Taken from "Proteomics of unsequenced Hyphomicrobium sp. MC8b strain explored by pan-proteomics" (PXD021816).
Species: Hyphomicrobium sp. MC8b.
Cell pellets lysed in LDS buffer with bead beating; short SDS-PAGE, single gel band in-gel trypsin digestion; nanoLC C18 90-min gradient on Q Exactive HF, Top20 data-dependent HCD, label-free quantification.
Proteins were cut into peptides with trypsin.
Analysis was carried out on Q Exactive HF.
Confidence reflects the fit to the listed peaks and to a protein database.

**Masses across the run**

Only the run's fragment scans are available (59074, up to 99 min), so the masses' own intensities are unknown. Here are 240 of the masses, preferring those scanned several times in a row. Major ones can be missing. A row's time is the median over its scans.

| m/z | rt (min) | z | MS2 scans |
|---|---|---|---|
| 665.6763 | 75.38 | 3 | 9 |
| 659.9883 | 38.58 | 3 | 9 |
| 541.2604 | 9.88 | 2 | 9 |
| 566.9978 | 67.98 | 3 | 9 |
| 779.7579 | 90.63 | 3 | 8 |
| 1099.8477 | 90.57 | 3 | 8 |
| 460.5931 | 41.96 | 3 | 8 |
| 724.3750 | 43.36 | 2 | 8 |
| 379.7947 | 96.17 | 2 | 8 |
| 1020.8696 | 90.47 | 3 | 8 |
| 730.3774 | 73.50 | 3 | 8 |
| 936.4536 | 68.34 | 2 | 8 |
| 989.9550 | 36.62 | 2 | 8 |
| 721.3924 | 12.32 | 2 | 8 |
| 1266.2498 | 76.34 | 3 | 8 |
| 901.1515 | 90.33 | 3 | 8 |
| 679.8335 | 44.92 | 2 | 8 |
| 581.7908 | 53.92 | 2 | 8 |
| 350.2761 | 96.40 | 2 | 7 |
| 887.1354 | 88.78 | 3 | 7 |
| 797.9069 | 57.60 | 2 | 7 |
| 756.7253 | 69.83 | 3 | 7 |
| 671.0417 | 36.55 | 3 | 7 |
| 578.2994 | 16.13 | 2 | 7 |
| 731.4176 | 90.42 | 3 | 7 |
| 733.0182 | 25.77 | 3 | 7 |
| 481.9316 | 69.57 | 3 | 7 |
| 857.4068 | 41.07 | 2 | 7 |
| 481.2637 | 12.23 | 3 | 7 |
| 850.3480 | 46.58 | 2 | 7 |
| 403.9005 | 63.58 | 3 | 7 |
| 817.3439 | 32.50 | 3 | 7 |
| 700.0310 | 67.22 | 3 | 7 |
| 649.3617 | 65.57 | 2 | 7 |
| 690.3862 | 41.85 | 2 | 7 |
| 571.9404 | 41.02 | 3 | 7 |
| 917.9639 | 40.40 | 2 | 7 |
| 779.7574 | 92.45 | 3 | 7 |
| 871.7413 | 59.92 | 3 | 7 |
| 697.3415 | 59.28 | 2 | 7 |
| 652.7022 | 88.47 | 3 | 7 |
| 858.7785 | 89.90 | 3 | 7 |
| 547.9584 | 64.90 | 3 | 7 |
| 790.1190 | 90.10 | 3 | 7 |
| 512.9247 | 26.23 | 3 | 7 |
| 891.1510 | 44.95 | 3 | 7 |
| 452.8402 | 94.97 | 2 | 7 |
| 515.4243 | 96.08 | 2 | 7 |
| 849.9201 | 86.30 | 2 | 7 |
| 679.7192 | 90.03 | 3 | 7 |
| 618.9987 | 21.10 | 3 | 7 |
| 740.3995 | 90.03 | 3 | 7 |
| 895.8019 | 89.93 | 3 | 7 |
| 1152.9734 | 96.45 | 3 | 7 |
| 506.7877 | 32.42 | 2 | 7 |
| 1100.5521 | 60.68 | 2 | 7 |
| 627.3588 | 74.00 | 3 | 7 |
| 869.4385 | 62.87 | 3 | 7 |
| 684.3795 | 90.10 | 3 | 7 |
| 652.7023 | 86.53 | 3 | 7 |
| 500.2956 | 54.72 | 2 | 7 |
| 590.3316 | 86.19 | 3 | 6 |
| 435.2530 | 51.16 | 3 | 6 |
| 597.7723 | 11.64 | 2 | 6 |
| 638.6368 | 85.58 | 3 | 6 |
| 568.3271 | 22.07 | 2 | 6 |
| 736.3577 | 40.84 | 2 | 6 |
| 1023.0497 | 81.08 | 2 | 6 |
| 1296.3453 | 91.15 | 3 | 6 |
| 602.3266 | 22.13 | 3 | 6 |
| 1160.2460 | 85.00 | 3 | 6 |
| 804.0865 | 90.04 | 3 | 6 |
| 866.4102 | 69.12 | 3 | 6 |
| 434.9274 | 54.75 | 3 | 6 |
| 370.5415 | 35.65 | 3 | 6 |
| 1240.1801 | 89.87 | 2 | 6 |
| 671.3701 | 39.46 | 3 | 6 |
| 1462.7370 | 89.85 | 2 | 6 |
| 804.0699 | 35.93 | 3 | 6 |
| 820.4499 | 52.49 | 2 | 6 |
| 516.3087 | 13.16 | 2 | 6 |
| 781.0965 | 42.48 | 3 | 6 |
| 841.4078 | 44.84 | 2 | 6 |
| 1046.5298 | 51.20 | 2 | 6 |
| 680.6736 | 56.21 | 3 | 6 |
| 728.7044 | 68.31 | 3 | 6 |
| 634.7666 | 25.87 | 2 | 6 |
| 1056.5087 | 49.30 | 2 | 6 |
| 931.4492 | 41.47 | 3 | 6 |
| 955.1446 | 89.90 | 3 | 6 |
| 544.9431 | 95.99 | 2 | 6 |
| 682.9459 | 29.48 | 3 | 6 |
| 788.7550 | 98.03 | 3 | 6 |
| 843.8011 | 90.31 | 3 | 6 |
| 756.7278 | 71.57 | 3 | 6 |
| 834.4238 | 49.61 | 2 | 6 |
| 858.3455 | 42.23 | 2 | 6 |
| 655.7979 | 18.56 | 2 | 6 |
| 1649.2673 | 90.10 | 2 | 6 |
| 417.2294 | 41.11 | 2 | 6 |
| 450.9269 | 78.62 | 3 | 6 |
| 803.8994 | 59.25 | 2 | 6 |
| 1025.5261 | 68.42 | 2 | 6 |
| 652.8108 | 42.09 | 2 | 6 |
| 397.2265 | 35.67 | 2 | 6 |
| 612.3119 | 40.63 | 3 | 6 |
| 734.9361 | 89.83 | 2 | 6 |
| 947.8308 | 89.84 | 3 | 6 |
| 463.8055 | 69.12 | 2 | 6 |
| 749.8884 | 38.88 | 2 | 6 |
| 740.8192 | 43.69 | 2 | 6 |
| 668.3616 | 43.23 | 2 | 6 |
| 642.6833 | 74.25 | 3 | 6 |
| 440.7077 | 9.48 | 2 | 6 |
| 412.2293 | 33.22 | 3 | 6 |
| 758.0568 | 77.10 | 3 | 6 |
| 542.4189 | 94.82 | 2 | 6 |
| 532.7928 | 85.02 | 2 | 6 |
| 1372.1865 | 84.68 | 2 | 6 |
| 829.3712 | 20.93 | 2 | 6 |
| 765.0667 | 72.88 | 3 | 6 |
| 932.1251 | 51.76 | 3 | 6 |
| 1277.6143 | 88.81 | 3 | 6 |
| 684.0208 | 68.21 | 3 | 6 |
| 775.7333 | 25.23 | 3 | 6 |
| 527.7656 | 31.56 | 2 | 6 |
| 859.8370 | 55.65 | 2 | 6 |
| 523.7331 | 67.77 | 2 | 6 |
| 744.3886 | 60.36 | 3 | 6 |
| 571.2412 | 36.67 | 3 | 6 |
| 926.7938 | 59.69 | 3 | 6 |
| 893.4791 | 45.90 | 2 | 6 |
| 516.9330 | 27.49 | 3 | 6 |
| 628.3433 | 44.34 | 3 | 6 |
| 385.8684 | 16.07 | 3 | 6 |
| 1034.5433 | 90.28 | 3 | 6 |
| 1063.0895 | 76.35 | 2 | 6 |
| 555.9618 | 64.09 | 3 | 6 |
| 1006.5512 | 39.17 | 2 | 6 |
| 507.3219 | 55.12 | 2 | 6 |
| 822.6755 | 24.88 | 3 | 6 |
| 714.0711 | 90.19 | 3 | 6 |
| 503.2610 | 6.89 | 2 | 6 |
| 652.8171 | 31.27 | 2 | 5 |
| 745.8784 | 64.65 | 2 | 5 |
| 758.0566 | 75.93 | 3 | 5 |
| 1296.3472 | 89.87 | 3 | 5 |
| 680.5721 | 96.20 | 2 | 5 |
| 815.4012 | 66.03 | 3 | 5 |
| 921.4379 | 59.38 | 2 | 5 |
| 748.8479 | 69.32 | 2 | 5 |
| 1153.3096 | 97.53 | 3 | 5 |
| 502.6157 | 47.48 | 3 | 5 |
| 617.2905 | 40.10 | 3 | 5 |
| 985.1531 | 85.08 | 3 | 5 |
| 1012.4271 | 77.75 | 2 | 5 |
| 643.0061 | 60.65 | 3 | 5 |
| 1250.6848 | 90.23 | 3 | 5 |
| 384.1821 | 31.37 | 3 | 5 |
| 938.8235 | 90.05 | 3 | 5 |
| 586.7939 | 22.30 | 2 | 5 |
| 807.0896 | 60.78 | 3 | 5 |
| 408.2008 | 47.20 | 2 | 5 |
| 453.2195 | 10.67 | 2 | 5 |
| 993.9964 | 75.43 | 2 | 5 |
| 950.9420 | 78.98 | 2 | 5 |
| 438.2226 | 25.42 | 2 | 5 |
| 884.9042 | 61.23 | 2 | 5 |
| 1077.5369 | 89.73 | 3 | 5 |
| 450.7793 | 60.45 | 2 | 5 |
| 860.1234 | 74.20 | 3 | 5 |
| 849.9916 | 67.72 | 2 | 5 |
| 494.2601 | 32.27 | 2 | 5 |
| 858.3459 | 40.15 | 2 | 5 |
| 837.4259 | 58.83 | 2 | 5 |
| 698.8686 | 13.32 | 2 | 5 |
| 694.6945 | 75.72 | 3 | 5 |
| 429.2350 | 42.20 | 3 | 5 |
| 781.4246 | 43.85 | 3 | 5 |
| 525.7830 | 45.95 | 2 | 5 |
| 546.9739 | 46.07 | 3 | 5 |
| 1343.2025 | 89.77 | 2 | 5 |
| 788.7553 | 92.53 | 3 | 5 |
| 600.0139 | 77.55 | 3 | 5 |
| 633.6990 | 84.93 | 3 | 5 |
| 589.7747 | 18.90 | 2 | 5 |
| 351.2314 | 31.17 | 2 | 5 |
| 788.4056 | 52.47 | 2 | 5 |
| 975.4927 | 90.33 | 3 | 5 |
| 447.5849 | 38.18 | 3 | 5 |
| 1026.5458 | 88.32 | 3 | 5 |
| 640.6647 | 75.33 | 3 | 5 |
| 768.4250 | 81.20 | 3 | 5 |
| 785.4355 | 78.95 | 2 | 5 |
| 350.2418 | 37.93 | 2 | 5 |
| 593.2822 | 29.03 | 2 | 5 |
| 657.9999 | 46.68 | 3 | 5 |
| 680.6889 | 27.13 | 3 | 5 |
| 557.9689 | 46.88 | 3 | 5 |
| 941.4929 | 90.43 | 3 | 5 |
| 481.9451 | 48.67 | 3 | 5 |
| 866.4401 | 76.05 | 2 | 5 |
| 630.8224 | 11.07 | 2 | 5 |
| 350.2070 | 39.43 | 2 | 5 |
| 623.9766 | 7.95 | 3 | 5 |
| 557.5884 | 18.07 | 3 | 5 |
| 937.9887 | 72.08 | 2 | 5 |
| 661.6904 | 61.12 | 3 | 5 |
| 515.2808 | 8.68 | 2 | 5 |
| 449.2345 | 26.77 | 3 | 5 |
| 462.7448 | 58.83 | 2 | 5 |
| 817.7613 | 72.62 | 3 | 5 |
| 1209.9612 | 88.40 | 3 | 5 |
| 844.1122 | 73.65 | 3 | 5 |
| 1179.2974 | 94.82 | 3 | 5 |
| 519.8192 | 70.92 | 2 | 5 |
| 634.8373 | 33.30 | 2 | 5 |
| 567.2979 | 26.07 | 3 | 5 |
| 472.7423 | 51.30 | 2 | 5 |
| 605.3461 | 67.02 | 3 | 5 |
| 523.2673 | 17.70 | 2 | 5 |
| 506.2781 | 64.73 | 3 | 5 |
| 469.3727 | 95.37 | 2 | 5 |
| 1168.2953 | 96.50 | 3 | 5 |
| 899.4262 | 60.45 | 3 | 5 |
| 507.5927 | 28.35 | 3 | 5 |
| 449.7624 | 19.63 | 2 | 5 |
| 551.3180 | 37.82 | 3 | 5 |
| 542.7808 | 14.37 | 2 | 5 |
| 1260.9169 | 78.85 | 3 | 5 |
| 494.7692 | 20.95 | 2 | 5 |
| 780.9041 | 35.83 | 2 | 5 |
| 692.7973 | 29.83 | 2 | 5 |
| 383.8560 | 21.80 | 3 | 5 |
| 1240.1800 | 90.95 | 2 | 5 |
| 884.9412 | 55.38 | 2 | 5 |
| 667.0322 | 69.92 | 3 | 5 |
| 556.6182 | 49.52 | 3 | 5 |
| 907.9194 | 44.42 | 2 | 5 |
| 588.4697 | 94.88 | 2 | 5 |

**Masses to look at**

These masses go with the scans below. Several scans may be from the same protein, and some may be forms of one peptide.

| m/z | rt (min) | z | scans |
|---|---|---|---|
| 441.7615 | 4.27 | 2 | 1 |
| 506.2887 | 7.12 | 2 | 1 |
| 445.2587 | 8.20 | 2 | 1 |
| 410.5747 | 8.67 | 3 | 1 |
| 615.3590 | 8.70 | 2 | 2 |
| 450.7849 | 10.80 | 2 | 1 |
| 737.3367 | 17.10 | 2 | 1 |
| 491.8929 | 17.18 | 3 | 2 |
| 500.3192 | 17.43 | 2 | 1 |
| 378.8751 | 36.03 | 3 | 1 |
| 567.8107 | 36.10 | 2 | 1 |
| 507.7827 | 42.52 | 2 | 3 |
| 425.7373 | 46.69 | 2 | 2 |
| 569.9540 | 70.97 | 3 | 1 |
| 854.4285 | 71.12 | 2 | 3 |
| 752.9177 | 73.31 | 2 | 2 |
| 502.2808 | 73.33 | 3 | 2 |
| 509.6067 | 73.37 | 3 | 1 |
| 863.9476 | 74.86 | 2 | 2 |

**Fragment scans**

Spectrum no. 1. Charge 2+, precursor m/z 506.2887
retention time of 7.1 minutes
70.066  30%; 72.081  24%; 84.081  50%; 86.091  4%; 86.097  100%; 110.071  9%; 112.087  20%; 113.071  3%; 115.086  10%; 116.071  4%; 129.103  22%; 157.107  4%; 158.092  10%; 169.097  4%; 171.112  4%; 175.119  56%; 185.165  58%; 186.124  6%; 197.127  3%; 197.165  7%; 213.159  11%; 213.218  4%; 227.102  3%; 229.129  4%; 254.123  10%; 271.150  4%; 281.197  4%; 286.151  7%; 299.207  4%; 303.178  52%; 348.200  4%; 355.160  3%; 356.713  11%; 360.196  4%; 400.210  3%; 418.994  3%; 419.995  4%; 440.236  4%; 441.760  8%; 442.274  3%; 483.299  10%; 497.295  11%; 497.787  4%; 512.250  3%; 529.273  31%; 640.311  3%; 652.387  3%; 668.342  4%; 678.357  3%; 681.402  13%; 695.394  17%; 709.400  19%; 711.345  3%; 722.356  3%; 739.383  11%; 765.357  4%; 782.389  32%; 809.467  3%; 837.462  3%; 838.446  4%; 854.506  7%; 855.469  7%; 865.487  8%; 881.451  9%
Peak identities: 175.119 -> y1+, 303.178 -> y2+, 529.273 -> y4+, 400.210 -> y6++, 213.159 -> b2+, 483.299 -> b4+, 709.400 -> b6+, 837.462 -> b7+, 157.107 -> y1-H2O+, 158.092 -> y1-NH3+, 286.151 -> y2-NH3+, 512.250 -> y4-NH3+, 668.342 -> y5-NH3+, 782.389 -> y6-NH3+, 881.451 -> y7-NH3+, 185.165 -> a2+, 299.207 -> a3+, 681.402 -> a6+, 809.467 -> a7+, 227.102 -> int(PE), 271.150 -> int(NR), 355.160 -> int(PEQ), 70.066 -> immonium P, 72.081 -> immonium V, 86.097 -> immonium L/I, 112.087 -> immonium R-NH3
Peptide call: IVNRPEQR
Match confidence: 40%
Not ruled out: none in contention

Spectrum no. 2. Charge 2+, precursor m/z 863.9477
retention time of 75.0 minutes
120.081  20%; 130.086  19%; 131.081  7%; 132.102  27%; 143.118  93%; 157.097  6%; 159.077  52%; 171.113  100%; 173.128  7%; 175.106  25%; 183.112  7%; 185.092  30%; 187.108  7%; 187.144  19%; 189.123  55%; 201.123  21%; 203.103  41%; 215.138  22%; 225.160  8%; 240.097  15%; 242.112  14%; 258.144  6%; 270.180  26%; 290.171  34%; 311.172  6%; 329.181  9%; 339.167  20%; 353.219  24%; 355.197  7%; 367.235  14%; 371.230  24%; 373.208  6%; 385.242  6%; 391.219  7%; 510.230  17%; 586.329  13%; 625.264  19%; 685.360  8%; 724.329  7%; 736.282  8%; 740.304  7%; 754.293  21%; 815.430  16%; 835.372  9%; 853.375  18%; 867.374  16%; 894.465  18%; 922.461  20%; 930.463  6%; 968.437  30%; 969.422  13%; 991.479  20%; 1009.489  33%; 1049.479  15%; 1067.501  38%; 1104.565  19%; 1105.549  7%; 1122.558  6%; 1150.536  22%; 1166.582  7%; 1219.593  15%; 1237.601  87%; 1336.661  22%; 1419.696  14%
Peak identities: 132.102 -> y1+, 189.123 -> y2+, 290.171 -> y3+, 391.219 -> y4+, 171.113 -> b2+, 270.180 -> b3+, 371.230 -> b4+, 922.461 -> b9+, 1009.489 -> b10+, 1122.558 -> b11+, 1237.601 -> b12+, 1336.661 -> b13+, 373.208 -> y4-H2O+, 353.219 -> b4-H2O+, 991.479 -> b10-H2O+, 1104.565 -> b11-H2O+, 1219.593 -> b12-H2O+, 1419.696 -> b14-H2O+, 143.118 -> a2+, 894.465 -> a9+, 131.081 -> int(TG-CO), 159.077 -> int(TG), 173.128 -> int(VT-CO), 175.106 -> int(TT-CO), 183.112 -> int(VT-H2O), 185.092 -> int(TT-H2O), 187.144 -> int(TL-CO), 201.123 -> int(VT), 203.103 -> int(TT), 215.138 -> int(TL)
Peptide call: AVVTLES(fo)GHSIDVTTGL
Match confidence: 45%
Not ruled out: AVVTLESGHS(fo)IDVTTGL (confidence 40%)
The site of the modification is ambiguous.

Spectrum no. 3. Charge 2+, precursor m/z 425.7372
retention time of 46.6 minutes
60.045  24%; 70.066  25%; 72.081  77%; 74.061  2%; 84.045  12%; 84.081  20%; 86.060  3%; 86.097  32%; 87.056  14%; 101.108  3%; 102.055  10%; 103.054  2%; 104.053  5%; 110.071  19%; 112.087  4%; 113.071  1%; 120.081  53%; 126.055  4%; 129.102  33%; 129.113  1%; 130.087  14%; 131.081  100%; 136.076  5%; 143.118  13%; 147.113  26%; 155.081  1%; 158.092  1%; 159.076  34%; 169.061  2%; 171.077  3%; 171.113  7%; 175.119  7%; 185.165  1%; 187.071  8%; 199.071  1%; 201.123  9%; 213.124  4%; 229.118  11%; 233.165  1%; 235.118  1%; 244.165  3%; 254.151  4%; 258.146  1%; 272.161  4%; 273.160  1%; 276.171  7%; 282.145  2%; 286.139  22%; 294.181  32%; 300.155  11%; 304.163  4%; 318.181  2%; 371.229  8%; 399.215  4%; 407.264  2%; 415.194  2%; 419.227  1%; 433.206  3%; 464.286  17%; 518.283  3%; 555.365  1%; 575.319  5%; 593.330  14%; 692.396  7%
Peak identities: 147.113 -> y1+, 294.181 -> y2+, 407.264 -> y3+, 464.286 -> y4+, 593.330 -> y5+, 692.396 -> y6+, 159.076 -> b2+, 258.146 -> b3+, 129.102 -> y1-H2O+, 130.087 -> y1-NH3+, 276.171 -> y2-H2O+, 575.319 -> y5-H2O+, 60.045 -> a1+, 131.081 -> a2+, 143.118 -> int(AV-CO), 169.061 -> int(EG-H2O), 171.113 -> int(AV), 187.071 -> int(EG), 201.123 -> int(VE-CO), 229.118 -> int(VE), 282.145 -> int(AVE-H2O), 286.139 -> int(VEG), 300.155 -> int(AVE), 318.181 -> int(GLF), 72.081 -> immonium V, 84.045 -> immonium E-H2O, 84.081 -> immonium K-NH3, 86.097 -> immonium L/I, 101.108 -> immonium K, 102.055 -> immonium E, 120.081 -> immonium F
Peptide call: SAVEGLFK
Match confidence: 99%
Not ruled out: none in contention

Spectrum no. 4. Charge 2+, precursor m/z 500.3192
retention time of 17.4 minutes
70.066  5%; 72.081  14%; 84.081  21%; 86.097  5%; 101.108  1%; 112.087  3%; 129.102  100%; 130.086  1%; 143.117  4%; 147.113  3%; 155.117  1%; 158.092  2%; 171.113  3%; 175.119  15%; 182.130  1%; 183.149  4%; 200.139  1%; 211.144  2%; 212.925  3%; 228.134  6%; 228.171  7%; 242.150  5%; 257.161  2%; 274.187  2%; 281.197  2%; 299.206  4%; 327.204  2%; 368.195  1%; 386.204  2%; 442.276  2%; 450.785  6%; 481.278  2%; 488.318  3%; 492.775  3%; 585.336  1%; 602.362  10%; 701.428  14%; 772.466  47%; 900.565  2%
Peak identities: 175.119 -> y1+, 274.187 -> y2+, 488.318 -> y4+, 602.362 -> y5+, 701.428 -> y6+, 772.466 -> y7+, 900.565 -> y8+, 450.785 -> y8++, 228.171 -> b2+, 299.206 -> b3+, 158.092 -> y1-NH3+, 257.161 -> y2-NH3+, 585.336 -> y5-NH3+, 442.276 -> y8-NH3++, 211.144 -> b2-NH3+, 281.197 -> b3-H2O+, 143.117 -> int(AV-CO), 171.113 -> int(AV), 200.139 -> int(KA), 386.204 -> int(AVNT), 72.081 -> immonium V, 84.081 -> immonium K-NH3, 86.097 -> immonium L/I, 101.108 -> immonium K, 112.087 -> immonium R-NH3
Peptide call: VKAVNTIVR
Match confidence: 99%
Not ruled out: none in contention

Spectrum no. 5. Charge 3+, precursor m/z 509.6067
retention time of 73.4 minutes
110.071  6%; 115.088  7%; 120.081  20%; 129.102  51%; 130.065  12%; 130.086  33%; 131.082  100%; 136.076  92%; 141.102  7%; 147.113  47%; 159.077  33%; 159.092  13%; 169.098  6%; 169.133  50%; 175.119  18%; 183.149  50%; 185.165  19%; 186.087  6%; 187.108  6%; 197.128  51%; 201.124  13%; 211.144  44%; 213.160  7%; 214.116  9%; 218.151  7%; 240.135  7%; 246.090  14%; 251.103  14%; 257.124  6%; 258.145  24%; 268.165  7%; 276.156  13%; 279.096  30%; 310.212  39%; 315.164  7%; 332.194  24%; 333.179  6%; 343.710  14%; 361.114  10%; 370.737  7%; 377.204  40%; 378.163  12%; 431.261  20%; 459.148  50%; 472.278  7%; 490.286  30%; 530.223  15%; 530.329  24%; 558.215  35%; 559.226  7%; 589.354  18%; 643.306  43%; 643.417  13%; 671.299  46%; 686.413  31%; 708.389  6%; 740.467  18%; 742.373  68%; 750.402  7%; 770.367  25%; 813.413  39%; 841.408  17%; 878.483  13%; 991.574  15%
Peak identities: 147.113 -> y1+, 276.156 -> y2+, 377.204 -> y3+, 490.286 -> y4+, 589.354 -> y5+, 686.413 -> y6+, 343.710 -> y6++, 159.077 -> b2+, 459.148 -> b4+, 558.215 -> b5+, 671.299 -> b6+, 770.367 -> b7+, 841.408 -> b8+, 129.102 -> y1-H2O+, 130.086 -> y1-NH3+, 258.145 -> y2-H2O+, 472.278 -> y4-H2O+, 131.082 -> a2+, 530.223 -> a5+, 643.306 -> a6+, 742.373 -> a7+, 813.413 -> a8+, 141.102 -> int(AP-CO), 169.098 -> int(AP), 169.133 -> int(PV-CO), 185.165 -> int(VI-CO), 197.128 -> int(PV), 213.160 -> int(VI), 268.165 -> int(VAP), 310.212 -> int(PVI), 136.076 -> immonium Y
Peptide call: SAYDVIVAPVITEK with a sodium ion in place of a proton (+21.982 Da) (unlocalised)
Match confidence: 90%
Not ruled out: none in contention

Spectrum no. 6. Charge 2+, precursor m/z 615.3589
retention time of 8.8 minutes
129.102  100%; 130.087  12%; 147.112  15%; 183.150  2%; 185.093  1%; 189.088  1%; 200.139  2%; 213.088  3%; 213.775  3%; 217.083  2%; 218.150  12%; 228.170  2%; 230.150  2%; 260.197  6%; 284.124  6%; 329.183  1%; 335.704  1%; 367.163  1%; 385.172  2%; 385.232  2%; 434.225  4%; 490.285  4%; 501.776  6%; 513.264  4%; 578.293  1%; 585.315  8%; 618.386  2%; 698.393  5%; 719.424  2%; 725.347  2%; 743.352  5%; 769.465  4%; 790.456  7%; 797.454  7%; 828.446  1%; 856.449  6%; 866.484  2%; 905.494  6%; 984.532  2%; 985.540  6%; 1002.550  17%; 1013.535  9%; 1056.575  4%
Peak identities: 147.112 -> y1+, 260.197 -> y2+, 490.285 -> y4+, 618.386 -> y5+, 719.424 -> y6+, 790.456 -> y7+, 905.494 -> y8+, 1002.550 -> y9+, 501.776 -> y9++, 228.170 -> b2+, 129.102 -> y1-H2O+, 130.087 -> y1-NH3+, 984.532 -> y9-H2O+, 284.124 -> int(PDA), 385.172 -> int(PDAT), 513.264 -> int(PDATK)
Peptide call: VKPDATKTEIK
Match confidence: 99%
Not ruled out: none in contention

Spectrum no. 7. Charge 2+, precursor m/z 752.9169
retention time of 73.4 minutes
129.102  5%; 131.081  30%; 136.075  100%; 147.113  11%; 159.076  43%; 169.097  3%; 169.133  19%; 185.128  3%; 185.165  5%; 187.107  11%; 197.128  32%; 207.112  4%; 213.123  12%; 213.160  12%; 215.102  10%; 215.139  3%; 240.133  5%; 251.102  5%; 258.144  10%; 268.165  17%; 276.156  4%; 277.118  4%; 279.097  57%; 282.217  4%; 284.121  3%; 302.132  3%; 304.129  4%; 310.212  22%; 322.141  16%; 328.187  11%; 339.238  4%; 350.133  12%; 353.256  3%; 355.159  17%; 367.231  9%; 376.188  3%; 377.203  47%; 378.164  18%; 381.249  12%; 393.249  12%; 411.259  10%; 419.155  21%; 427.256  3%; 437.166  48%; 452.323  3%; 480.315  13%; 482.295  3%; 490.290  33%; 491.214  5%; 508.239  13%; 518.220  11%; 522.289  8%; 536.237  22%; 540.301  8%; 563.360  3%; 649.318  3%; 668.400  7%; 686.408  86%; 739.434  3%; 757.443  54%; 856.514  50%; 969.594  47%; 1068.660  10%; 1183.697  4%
Compared with scan 5, the neutral mass is about 21.98 Da lighter. The peaks in common include scan 5's b2+, y1+, y2+, y3+, y4+ and y6+. Shifted by that mass: that scan's b4+ to 437.166, b5+ to 536.237, b6+ to 649.318.
Peak identities: 147.113 -> y1+, 276.156 -> y2+, 377.203 -> y3+, 490.290 -> y4+, 686.408 -> y6+, 757.443 -> y7+, 856.514 -> y8+, 969.594 -> y9+, 1068.660 -> y10+, 1183.697 -> y11+, 159.076 -> b2+, 322.141 -> b3+, 437.166 -> b4+, 536.237 -> b5+, 649.318 -> b6+, 129.102 -> y1-H2O+, 258.144 -> y2-H2O+, 668.400 -> y6-H2O+, 739.434 -> y7-H2O+, 304.129 -> b3-H2O+, 419.155 -> b4-H2O+, 518.220 -> b5-H2O+, 131.081 -> a2+, 508.239 -> a5+, 169.097 -> int(AP), 169.133 -> int(PV-CO), 185.165 -> int(VI-CO), 187.107 -> int(DV-CO), 197.128 -> int(PV), 213.160 -> int(VI), 215.102 -> int(DV), 215.139 -> int(IT), 251.102 -> int(YD-CO), 268.165 -> int(VAP), 279.097 -> int(YD), 310.212 -> int(PVI), 328.187 -> int(DVI), 350.133 -> int(AYD), 367.231 -> int(VAPV), 378.164 -> int(YDV), 381.249 -> int(IVAP), 411.259 -> int(PVIT), 427.256 -> int(DVIV), 540.301 -> int(PVITE), 136.075 -> immonium Y
Peptide call: SAYDVIVAPVITEK
Match confidence: 99%
Not ruled out: none in contention

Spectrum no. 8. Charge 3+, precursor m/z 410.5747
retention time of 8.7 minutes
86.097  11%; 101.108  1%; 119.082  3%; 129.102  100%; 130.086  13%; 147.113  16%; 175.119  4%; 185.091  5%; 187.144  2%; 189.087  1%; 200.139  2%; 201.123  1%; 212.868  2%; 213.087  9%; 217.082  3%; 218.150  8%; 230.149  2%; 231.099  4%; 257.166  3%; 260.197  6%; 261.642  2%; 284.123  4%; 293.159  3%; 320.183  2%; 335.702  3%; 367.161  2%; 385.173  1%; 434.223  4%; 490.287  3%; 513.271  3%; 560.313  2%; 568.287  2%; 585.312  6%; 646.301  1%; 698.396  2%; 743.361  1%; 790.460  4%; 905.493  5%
Same neutral mass as scan 6, in a different charge state and at about the same time. Shared peaks include that scan's y1+, y2+, y4+, y7+ and y8+.
Peak identities: 147.113 -> y1+, 260.197 -> y2+, 490.287 -> y4+, 790.460 -> y7+, 905.493 -> y8+, 129.102 -> y1-H2O+, 130.086 -> y1-NH3+, 284.123 -> int(PDA), 385.173 -> int(PDAT), 86.097 -> immonium L/I, 101.108 -> immonium K
Peptide call: VKPDATKTEIK
Match confidence: 99%
Not ruled out: none in contention

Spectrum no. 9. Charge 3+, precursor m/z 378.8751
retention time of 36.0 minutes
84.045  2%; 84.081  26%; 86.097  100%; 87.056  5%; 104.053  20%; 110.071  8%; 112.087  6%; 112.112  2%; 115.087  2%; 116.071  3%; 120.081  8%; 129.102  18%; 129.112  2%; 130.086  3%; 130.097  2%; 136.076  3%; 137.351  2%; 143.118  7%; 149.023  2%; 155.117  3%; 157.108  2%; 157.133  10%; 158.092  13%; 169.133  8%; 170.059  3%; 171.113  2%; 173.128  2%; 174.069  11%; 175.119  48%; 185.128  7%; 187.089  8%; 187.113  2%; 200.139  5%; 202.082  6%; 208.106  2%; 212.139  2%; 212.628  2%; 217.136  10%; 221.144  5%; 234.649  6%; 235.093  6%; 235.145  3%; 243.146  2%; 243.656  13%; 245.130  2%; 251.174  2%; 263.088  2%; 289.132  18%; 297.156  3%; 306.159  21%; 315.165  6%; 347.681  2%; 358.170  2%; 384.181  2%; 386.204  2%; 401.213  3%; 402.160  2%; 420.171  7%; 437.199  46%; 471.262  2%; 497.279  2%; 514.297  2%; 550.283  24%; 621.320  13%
Peak identities: 175.119 -> y1+, 306.159 -> y2+, 437.199 -> y3+, 550.283 -> y4+, 621.320 -> y5+, 401.213 -> b4+, 514.297 -> b5+, 157.108 -> y1-H2O+, 158.092 -> y1-NH3+, 289.132 -> y2-NH3+, 420.171 -> y3-NH3+, 157.133 -> int(AL-CO), 185.128 -> int(AL), 217.136 -> int(LM-CO), 235.093 -> int(MM-CO), 243.146 -> int(KN), 245.130 -> int(LM), 263.088 -> int(MM), 84.081 -> immonium K-NH3, 86.097 -> immonium L/I, 87.056 -> immonium N, 104.053 -> immonium M, 112.087 -> immonium R-NH3, 129.112 -> immonium R
Peptide call: SKNALALMMR
Match confidence: 90%
Not ruled out: none in contention

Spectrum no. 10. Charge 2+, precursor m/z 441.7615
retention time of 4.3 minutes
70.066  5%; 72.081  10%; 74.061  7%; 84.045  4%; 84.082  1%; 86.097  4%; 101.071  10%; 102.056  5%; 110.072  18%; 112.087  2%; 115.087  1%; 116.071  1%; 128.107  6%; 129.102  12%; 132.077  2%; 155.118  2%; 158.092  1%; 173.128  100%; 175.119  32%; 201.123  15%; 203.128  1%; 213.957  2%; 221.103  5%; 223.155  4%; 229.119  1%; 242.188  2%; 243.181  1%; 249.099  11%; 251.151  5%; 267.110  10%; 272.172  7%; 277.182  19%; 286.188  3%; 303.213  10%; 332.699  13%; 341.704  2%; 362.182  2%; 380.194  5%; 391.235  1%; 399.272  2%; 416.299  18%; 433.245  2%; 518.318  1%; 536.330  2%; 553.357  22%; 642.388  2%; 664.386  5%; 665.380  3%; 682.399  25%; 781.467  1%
Peak identities: 175.119 -> y1+, 303.213 -> y2+, 416.299 -> y3+, 553.357 -> y4+, 277.182 -> y4++, 682.399 -> y5+, 341.704 -> y5++, 201.123 -> b2+, 158.092 -> y1-NH3+, 286.188 -> y2-NH3+, 399.272 -> y3-NH3+, 536.330 -> y4-NH3+, 664.386 -> y5-H2O+, 332.699 -> y5-H2O++, 173.128 -> a2+, 433.245 -> p-NH3++, 223.155 -> int(HI-CO), 242.188 -> int(IK), 249.099 -> int(EH-H2O), 251.151 -> int(HI), 267.110 -> int(EH), 362.182 -> int(IEH-H2O), 380.194 -> int(IEH), 84.045 -> immonium E-H2O, 84.082 -> immonium K-NH3, 86.097 -> immonium L/I, 102.056 -> immonium E, 110.072 -> immonium H, 112.087 -> immonium R-NH3
Peptide call: SIEHIKR
Match confidence: 99%
Not ruled out: none in contention

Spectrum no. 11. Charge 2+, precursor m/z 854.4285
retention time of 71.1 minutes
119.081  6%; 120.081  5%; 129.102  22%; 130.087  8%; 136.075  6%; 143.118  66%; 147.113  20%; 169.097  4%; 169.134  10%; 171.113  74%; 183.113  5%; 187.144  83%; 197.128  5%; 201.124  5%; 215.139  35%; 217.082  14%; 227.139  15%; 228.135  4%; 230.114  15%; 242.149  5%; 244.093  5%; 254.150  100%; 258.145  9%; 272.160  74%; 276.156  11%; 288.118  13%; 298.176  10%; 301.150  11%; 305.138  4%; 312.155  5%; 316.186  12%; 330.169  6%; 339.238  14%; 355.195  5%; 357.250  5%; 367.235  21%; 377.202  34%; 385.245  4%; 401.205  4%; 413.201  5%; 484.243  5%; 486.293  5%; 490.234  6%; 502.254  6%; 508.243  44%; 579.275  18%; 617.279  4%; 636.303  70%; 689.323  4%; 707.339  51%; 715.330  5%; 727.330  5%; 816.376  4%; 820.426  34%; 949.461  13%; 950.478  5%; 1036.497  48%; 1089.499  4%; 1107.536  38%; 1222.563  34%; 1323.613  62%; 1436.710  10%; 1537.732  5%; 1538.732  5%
Peak identities: 147.113 -> y1+, 276.156 -> y2+, 377.202 -> y3+, 508.243 -> y4+, 579.275 -> y5+, 636.303 -> y6+, 707.339 -> y7+, 820.426 -> y8+, 949.461 -> y9+, 1036.497 -> y10+, 1107.536 -> y11+, 1222.563 -> y12+, 1323.613 -> y13+, 1537.732 -> y15+, 171.113 -> b2+, 272.160 -> b3+, 385.245 -> b4+, 486.293 -> b5+, 129.102 -> y1-H2O+, 130.087 -> y1-NH3+, 258.145 -> y2-H2O+, 490.234 -> y4-H2O+, 689.323 -> y7-H2O+, 254.150 -> b3-H2O+, 367.235 -> b4-H2O+, 143.118 -> a2+, 357.250 -> a4+, 183.113 -> int(VT-H2O), 187.144 -> int(TI-CO), 197.128 -> int(TI-H2O), 201.124 -> int(VT), 215.139 -> int(TI), 217.082 -> int(TD), 242.149 -> int(LAG), 288.118 -> int(TDA), 298.176 -> int(TIT-H2O), 312.155 -> int(ITD-H2O), 316.186 -> int(TIT), 330.169 -> int(ITD), 401.205 -> int(ITDA), 1538.732 -> y15+ M+1
Peptide call: AVTITDASELAGAMTEK
Match confidence: 99%
Not ruled out: none in contention

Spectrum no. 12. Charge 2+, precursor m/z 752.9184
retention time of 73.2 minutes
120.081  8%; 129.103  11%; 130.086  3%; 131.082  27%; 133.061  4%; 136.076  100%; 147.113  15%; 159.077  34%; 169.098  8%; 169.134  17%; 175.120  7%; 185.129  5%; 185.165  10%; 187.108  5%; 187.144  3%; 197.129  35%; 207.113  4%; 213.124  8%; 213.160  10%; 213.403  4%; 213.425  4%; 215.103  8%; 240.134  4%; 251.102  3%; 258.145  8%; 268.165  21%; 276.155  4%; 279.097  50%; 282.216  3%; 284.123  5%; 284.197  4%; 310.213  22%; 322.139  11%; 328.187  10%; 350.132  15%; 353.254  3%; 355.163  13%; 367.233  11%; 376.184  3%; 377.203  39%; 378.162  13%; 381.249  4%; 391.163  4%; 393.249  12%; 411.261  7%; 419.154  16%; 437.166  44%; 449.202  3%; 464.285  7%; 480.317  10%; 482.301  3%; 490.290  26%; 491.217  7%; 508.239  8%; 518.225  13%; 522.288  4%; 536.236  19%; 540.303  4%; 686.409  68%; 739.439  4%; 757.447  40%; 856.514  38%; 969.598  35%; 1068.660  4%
Same precursor as scan 7 and at about the same time. The peaks in common include that scan's y2+, y3+, y4+, y6+, y7+, y8+, y9+ and y10+.
Peak identities: 147.113 -> y1+, 276.155 -> y2+, 377.203 -> y3+, 490.290 -> y4+, 686.409 -> y6+, 757.447 -> y7+, 856.514 -> y8+, 969.598 -> y9+, 1068.660 -> y10+, 159.077 -> b2+, 322.139 -> b3+, 437.166 -> b4+, 536.236 -> b5+, 129.103 -> y1-H2O+, 130.086 -> y1-NH3+, 258.145 -> y2-H2O+, 739.439 -> y7-H2O+, 419.154 -> b4-H2O+, 518.225 -> b5-H2O+, 131.082 -> a2+, 508.239 -> a5+, 169.098 -> int(AP), 169.134 -> int(PV-CO), 185.165 -> int(VI-CO), 187.108 -> int(DV-CO), 197.129 -> int(PV), 213.160 -> int(VI), 215.103 -> int(DV), 251.102 -> int(YD-CO), 268.165 -> int(VAP), 279.097 -> int(YD), 284.197 -> int(IVA), 310.213 -> int(PVI), 328.187 -> int(DVI), 350.132 -> int(AYD), 367.233 -> int(VAPV), 381.249 -> int(IVAP), 411.261 -> int(PVIT), 449.202 -> int(AYDV), 540.303 -> int(PVITE), 136.076 -> immonium Y
Peptide call: SAYDVIVAPVITEK
Match confidence: 99%
Not ruled out: none in contention

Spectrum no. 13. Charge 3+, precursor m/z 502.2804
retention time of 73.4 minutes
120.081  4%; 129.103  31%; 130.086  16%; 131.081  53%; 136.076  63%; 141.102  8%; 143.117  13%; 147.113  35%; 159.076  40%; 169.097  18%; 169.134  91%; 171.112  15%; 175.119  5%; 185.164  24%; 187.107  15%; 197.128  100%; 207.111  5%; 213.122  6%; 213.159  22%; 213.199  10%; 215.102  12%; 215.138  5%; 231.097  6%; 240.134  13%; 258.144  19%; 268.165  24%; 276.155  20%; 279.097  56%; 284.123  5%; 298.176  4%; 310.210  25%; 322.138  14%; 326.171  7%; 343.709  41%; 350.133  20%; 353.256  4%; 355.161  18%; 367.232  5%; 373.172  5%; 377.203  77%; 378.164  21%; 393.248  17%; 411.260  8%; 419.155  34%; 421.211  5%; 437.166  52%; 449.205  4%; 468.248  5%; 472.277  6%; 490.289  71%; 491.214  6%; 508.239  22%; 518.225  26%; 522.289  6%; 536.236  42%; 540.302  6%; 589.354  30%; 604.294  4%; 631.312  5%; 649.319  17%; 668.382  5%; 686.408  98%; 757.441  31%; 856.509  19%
Same neutral mass as scan 7, at another charge and at about the same time. Shared peaks include that scan's b6+, y1+, y2+, y3+, y4+, y6+, y7+ and y8+.
Peak identities: 147.113 -> y1+, 276.155 -> y2+, 377.203 -> y3+, 490.289 -> y4+, 589.354 -> y5+, 686.408 -> y6+, 343.709 -> y6++, 757.441 -> y7+, 856.509 -> y8+, 159.076 -> b2+, 322.138 -> b3+, 437.166 -> b4+, 536.236 -> b5+, 649.319 -> b6+, 129.103 -> y1-H2O+, 130.086 -> y1-NH3+, 258.144 -> y2-H2O+, 472.277 -> y4-H2O+, 419.155 -> b4-H2O+, 518.225 -> b5-H2O+, 631.312 -> b6-H2O+, 131.081 -> a2+, 508.239 -> a5+, 141.102 -> int(AP-CO), 143.117 -> int(VA-CO), 169.097 -> int(AP), 169.134 -> int(PV-CO), 171.112 -> int(VA), 185.164 -> int(VI-CO), 187.107 -> int(DV-CO), 197.128 -> int(PV), 213.159 -> int(VI), 215.102 -> int(DV), 215.138 -> int(IT), 231.097 -> int(TE), 268.165 -> int(VAP), 279.097 -> int(YD), 310.210 -> int(PVI), 350.133 -> int(AYD), 367.232 -> int(VAPV), 378.164 -> int(YDV), 411.260 -> int(PVIT), 449.205 -> int(AYDV), 540.302 -> int(PVITE), 136.076 -> immonium Y
Peptide call: SAYDVIVAPVITEK
Match confidence: 99%
Not ruled out: none in contention

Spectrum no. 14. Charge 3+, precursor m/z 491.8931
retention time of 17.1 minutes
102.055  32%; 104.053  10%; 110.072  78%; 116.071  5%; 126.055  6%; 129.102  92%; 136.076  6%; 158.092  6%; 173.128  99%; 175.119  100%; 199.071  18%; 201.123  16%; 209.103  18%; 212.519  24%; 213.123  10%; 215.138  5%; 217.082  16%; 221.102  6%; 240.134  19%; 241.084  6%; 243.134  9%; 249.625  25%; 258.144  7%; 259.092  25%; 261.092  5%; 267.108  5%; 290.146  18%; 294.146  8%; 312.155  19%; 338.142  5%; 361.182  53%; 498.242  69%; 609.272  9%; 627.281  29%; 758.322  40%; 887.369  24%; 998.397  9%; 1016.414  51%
Peak identities: 175.119 -> y1+, 290.146 -> y2+, 361.182 -> y3+, 498.242 -> y4+, 249.625 -> y4++, 627.281 -> y5+, 758.322 -> y6+, 887.369 -> y7+, 1016.414 -> y8+, 258.144 -> b2+, 158.092 -> y1-NH3+, 609.272 -> y5-H2O+, 998.397 -> y8-H2O+, 240.134 -> b2-H2O+, 173.128 -> int(SI-CO), 199.071 -> int(ES-H2O), 201.123 -> int(SI), 209.103 -> int(HA), 215.138 -> int(IE-CO), 217.082 -> int(ES), 241.084 -> int(EE-H2O), 243.134 -> int(IE), 259.092 -> int(EE), 261.092 -> int(EM), 267.108 -> int(EH), 102.055 -> immonium E, 104.053 -> immonium M, 110.072 -> immonium H
Peptide call: KESIEEMEHADR
Match confidence: 99%
Not ruled out: none in contention

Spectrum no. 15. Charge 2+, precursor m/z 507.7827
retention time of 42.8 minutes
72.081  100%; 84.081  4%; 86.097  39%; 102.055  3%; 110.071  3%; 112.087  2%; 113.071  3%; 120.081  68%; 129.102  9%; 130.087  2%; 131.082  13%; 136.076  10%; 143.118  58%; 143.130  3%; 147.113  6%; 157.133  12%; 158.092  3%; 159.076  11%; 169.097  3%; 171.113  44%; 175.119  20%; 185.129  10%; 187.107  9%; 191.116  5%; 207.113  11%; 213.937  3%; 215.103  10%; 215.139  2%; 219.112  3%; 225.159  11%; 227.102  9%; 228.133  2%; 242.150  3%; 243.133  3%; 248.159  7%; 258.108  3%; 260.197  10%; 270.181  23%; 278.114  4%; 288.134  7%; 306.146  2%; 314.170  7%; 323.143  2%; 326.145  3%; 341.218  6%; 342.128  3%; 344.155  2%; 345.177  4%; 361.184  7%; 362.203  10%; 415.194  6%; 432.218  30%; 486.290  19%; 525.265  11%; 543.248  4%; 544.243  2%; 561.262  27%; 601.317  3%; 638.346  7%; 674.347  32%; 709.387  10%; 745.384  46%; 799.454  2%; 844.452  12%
Peak identities: 175.119 -> y1+, 361.184 -> y3+, 432.218 -> y4+, 561.262 -> y5+, 674.347 -> y6+, 745.384 -> y7+, 844.452 -> y8+, 171.113 -> b2+, 270.181 -> b3+, 341.218 -> b4+, 158.092 -> y1-NH3+, 344.155 -> y3-NH3+, 415.194 -> y4-NH3+, 543.248 -> y5-H2O+, 143.118 -> a2+, 157.133 -> int(AL-CO), 185.129 -> int(AL), 215.139 -> int(LE-CO), 243.133 -> int(LE), 258.108 -> int(EAG), 314.170 -> int(ALE), 72.081 -> immonium V, 86.097 -> immonium L/I, 102.055 -> immonium E, 112.087 -> immonium R-NH3
Peptide call: GLVALEAGER
Match confidence: 99%
Not ruled out: none in contention
Probably co-isolated: ASFALYNTK (2+, m/z 507.77): 147.113 -> y1+, 159.076 -> b2+, 248.159 -> y2+, 306.146 -> b3+, 362.203 -> y3+, 525.265 -> y4+, 638.346 -> y5+, 709.387 -> y6+

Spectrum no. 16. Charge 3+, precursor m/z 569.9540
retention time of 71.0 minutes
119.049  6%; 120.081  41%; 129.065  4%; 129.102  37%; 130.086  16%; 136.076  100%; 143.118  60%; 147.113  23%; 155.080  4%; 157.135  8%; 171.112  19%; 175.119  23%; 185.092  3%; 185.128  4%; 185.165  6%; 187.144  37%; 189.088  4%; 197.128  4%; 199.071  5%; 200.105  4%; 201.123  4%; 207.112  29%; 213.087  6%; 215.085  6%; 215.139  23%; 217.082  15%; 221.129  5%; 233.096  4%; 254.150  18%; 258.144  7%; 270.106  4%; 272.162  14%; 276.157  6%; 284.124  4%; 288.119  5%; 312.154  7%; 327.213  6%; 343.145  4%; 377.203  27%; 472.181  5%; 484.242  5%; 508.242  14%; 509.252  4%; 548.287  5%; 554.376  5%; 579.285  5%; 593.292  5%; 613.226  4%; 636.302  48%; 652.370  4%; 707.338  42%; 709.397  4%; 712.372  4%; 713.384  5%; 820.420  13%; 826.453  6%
Same neutral mass as scan 11, in a different charge state and at about the same time. Recurring here: scan 11's y1+, y2+, y3+, y4+, y5+, y6+, y7+ and y8+.
Peak identities: 147.113 -> y1+, 276.157 -> y2+, 377.203 -> y3+, 508.242 -> y4+, 579.285 -> y5+, 636.302 -> y6+, 707.338 -> y7+, 820.420 -> y8+, 171.112 -> b2+, 272.162 -> b3+, 129.102 -> y1-H2O+, 130.086 -> y1-NH3+, 258.144 -> y2-H2O+, 254.150 -> b3-H2O+, 143.118 -> a2+, 129.065 -> int(AG), 157.135 -> int(LA-CO), 185.128 -> int(LA), 187.144 -> int(TI-CO), 189.088 -> int(TD-CO), 197.128 -> int(TI-H2O), 199.071 -> int(TD-H2O), 200.105 -> int(AGA), 201.123 -> int(VT), 215.085 -> int(MT-H2O), 215.139 -> int(TI), 217.082 -> int(TD), 233.096 -> int(MT), 270.106 -> int(TDA-H2O), 288.119 -> int(TDA)
Peptide call: AVTITDASELAGAMTEK
Match confidence: 99%
Not ruled out: none in contention

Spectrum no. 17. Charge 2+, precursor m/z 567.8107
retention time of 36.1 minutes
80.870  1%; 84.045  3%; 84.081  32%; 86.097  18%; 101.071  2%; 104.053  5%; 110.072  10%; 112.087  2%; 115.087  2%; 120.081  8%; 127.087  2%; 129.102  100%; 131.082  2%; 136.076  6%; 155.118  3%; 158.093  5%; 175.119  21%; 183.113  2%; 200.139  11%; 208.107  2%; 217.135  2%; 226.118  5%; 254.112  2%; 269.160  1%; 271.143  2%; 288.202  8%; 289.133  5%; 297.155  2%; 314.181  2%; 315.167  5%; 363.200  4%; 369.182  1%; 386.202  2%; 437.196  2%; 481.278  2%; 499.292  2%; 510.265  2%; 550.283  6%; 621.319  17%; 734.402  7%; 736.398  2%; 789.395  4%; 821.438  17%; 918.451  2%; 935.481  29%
The same neutral mass as scan 9, at another charge and at about the same time. The peaks in common include that scan's y1+, y3+, y4+ and y5+.
Peak identities: 175.119 -> y1+, 437.196 -> y3+, 550.283 -> y4+, 621.319 -> y5+, 734.402 -> y6+, 158.093 -> y1-NH3+, 289.133 -> y2-NH3+, 314.181 -> int(KNA), 84.081 -> immonium K-NH3, 86.097 -> immonium L/I, 104.053 -> immonium M, 112.087 -> immonium R-NH3
Peptide call: SKNALALMMR
Match confidence: 80%
Not ruled out: KSNALALMMR (confidence 5%)
The order of two neighbouring residues is in doubt.

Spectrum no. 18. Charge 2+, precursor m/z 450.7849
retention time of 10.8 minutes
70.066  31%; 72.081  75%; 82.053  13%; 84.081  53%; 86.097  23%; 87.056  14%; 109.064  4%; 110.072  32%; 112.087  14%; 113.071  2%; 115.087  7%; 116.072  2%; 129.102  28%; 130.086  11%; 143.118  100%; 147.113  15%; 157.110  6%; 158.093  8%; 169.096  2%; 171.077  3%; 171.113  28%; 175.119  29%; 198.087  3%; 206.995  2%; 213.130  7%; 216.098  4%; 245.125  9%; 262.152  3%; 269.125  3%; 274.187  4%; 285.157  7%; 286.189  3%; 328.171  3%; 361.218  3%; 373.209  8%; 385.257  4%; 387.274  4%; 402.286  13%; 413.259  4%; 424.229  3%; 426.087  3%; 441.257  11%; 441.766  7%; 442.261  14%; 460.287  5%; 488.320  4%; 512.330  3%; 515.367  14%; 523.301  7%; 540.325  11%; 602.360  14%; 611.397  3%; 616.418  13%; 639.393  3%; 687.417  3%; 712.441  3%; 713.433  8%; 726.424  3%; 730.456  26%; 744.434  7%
Peak identities: 147.113 -> y1+, 402.286 -> y3+, 515.367 -> y4+, 616.418 -> y5+, 730.456 -> y6+, 171.113 -> b2+, 285.157 -> b3+, 129.102 -> y1-H2O+, 130.086 -> y1-NH3+, 286.189 -> y2-NH3+, 385.257 -> y3-NH3+, 712.441 -> y6-H2O+, 713.433 -> y6-NH3+, 143.118 -> a2+, 198.087 -> int(NT-H2O), 216.098 -> int(NT), 72.081 -> immonium V, 84.081 -> immonium K-NH3, 86.097 -> immonium L/I, 87.056 -> immonium N, 112.087 -> immonium R-NH3
Peptide call: AVNTIVRK
Match confidence: 98%
Not ruled out: none in contention
Probably co-isolated: RGNIVVSR (2+, m/z 450.77): 175.119 -> y1+, 262.152 -> y2+, 328.171 -> b3+, 361.218 -> y3+, 441.257 -> b4+, 460.287 -> y4+, 540.325 -> b5+, 639.393 -> b6+, 687.417 -> y6+, 726.424 -> b7+, 744.434 -> y7+

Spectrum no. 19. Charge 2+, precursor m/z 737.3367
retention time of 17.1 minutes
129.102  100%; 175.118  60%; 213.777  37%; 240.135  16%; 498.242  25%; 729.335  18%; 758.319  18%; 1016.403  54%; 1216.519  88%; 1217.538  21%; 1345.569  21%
Same neutral mass as scan 14, at another charge and at about the same time. Recurring here: scan 14's y1+, y4+, y6+ and y8+.
Peak identities: 175.118 -> y1+, 498.242 -> y4+, 758.319 -> y6+, 1016.403 -> y8+, 1216.519 -> y10+, 1345.569 -> y11+, 240.135 -> b2-H2O+
Peptide call: KESIEEMEHADR
Match confidence: 99%
Not ruled out: none in contention

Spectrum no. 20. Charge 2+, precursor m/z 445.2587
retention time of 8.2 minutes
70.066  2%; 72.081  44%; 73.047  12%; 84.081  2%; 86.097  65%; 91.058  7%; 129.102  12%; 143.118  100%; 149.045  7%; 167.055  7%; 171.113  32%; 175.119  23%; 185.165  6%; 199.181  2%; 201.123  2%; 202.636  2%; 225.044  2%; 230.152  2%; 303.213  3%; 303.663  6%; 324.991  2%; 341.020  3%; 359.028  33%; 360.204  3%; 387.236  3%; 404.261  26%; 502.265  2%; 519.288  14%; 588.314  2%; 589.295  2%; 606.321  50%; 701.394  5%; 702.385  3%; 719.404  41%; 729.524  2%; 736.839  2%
Peak identities: 175.119 -> y1+, 303.213 -> y2+, 404.261 -> y3+, 519.288 -> y4+, 606.321 -> y5+, 303.663 -> y5++, 719.404 -> y6+, 360.204 -> y6++, 171.113 -> b2+, 387.236 -> y3-NH3+, 502.265 -> y4-NH3+, 588.314 -> y5-H2O+, 589.295 -> y5-NH3+, 701.394 -> y6-H2O+, 702.385 -> y6-NH3+, 143.118 -> a2+, 201.123 -> int(LS), 230.152 -> int(TK), 72.081 -> immonium V, 84.081 -> immonium K-NH3, 86.097 -> immonium L/I
Peptide call: AVLSDTKR
Match confidence: 99%
Not ruled out: none in contention

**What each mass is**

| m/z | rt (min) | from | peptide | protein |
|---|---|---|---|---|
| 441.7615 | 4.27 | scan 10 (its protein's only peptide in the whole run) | SIEHIKR | Sarcosine oxidase subunit alpha (A0A1I7NBQ5) (rests on one peptide) |
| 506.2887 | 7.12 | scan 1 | IVNRPEQR (only a guess) | Cobaltochelatase subunit CobT (A0A1I7NS18), if the peptide is right |
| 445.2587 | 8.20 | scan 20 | AVLSDTKR | rplW |
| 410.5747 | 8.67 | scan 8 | VKPDATKTEIK | rplW |
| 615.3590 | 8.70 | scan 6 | VKPDATKTEIK | rplW |
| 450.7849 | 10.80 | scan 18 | AVNTIVRK | rplW |
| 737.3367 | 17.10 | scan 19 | KESIEEMEHADR | - |
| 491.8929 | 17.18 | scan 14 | KESIEEMEHADR | - |
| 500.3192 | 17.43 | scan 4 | VKAVNTIVR | rplW |
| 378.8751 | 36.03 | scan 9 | SKNALALMMR | Cobaltochelatase subunit CobT (A0A1I7NS18) |
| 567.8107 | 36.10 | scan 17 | SKNALALMMR (uncertain) | Cobaltochelatase subunit CobT (A0A1I7NS18), if the peptide is right |
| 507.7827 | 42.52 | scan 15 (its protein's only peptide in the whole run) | GLVALEAGER | Oxygen sensor histidine kinase NreB (A0A1I7NH79) (rests on one peptide) |
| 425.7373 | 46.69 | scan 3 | SAVEGLFK | a variant or close relative of rplW |
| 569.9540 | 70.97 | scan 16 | AVTITDASELAGAMTEK | Cobaltochelatase subunit CobT (A0A1I7NS18) |
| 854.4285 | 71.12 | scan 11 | AVTITDASELAGAMTEK | Cobaltochelatase subunit CobT (A0A1I7NS18) |
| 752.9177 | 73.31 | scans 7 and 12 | SAYDVIVAPVITEK | rplW |
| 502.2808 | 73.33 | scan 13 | SAYDVIVAPVITEK | rplW |
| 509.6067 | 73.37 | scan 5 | SAYDVIVAPVITEK with a sodium ion in place of a proton (+21.982 Da); the site is not settled | rplW |
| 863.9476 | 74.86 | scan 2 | AVVTLES(fo)GHSIDVTTGL (site uncertain) | rplW |

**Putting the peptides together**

- Scans 2, 3, 4, 5, 6, 7, 8, 12, 13, 18 and 20: 7 peptides of Large ribosomal subunit protein uL23 (rplW, N0B7F8, Hyphomicrobium denitrificans) or of its close relatives.
- Scans 9, 11 and 16: 2 peptides of Cobaltochelatase subunit CobT (SAMN04488557_3144, A0A1I7NS18, Hyphomicrobium facile). These scans cover residues 494-503 and 590-606 of its 631 residues. Scans 1 and 17 may belong here too.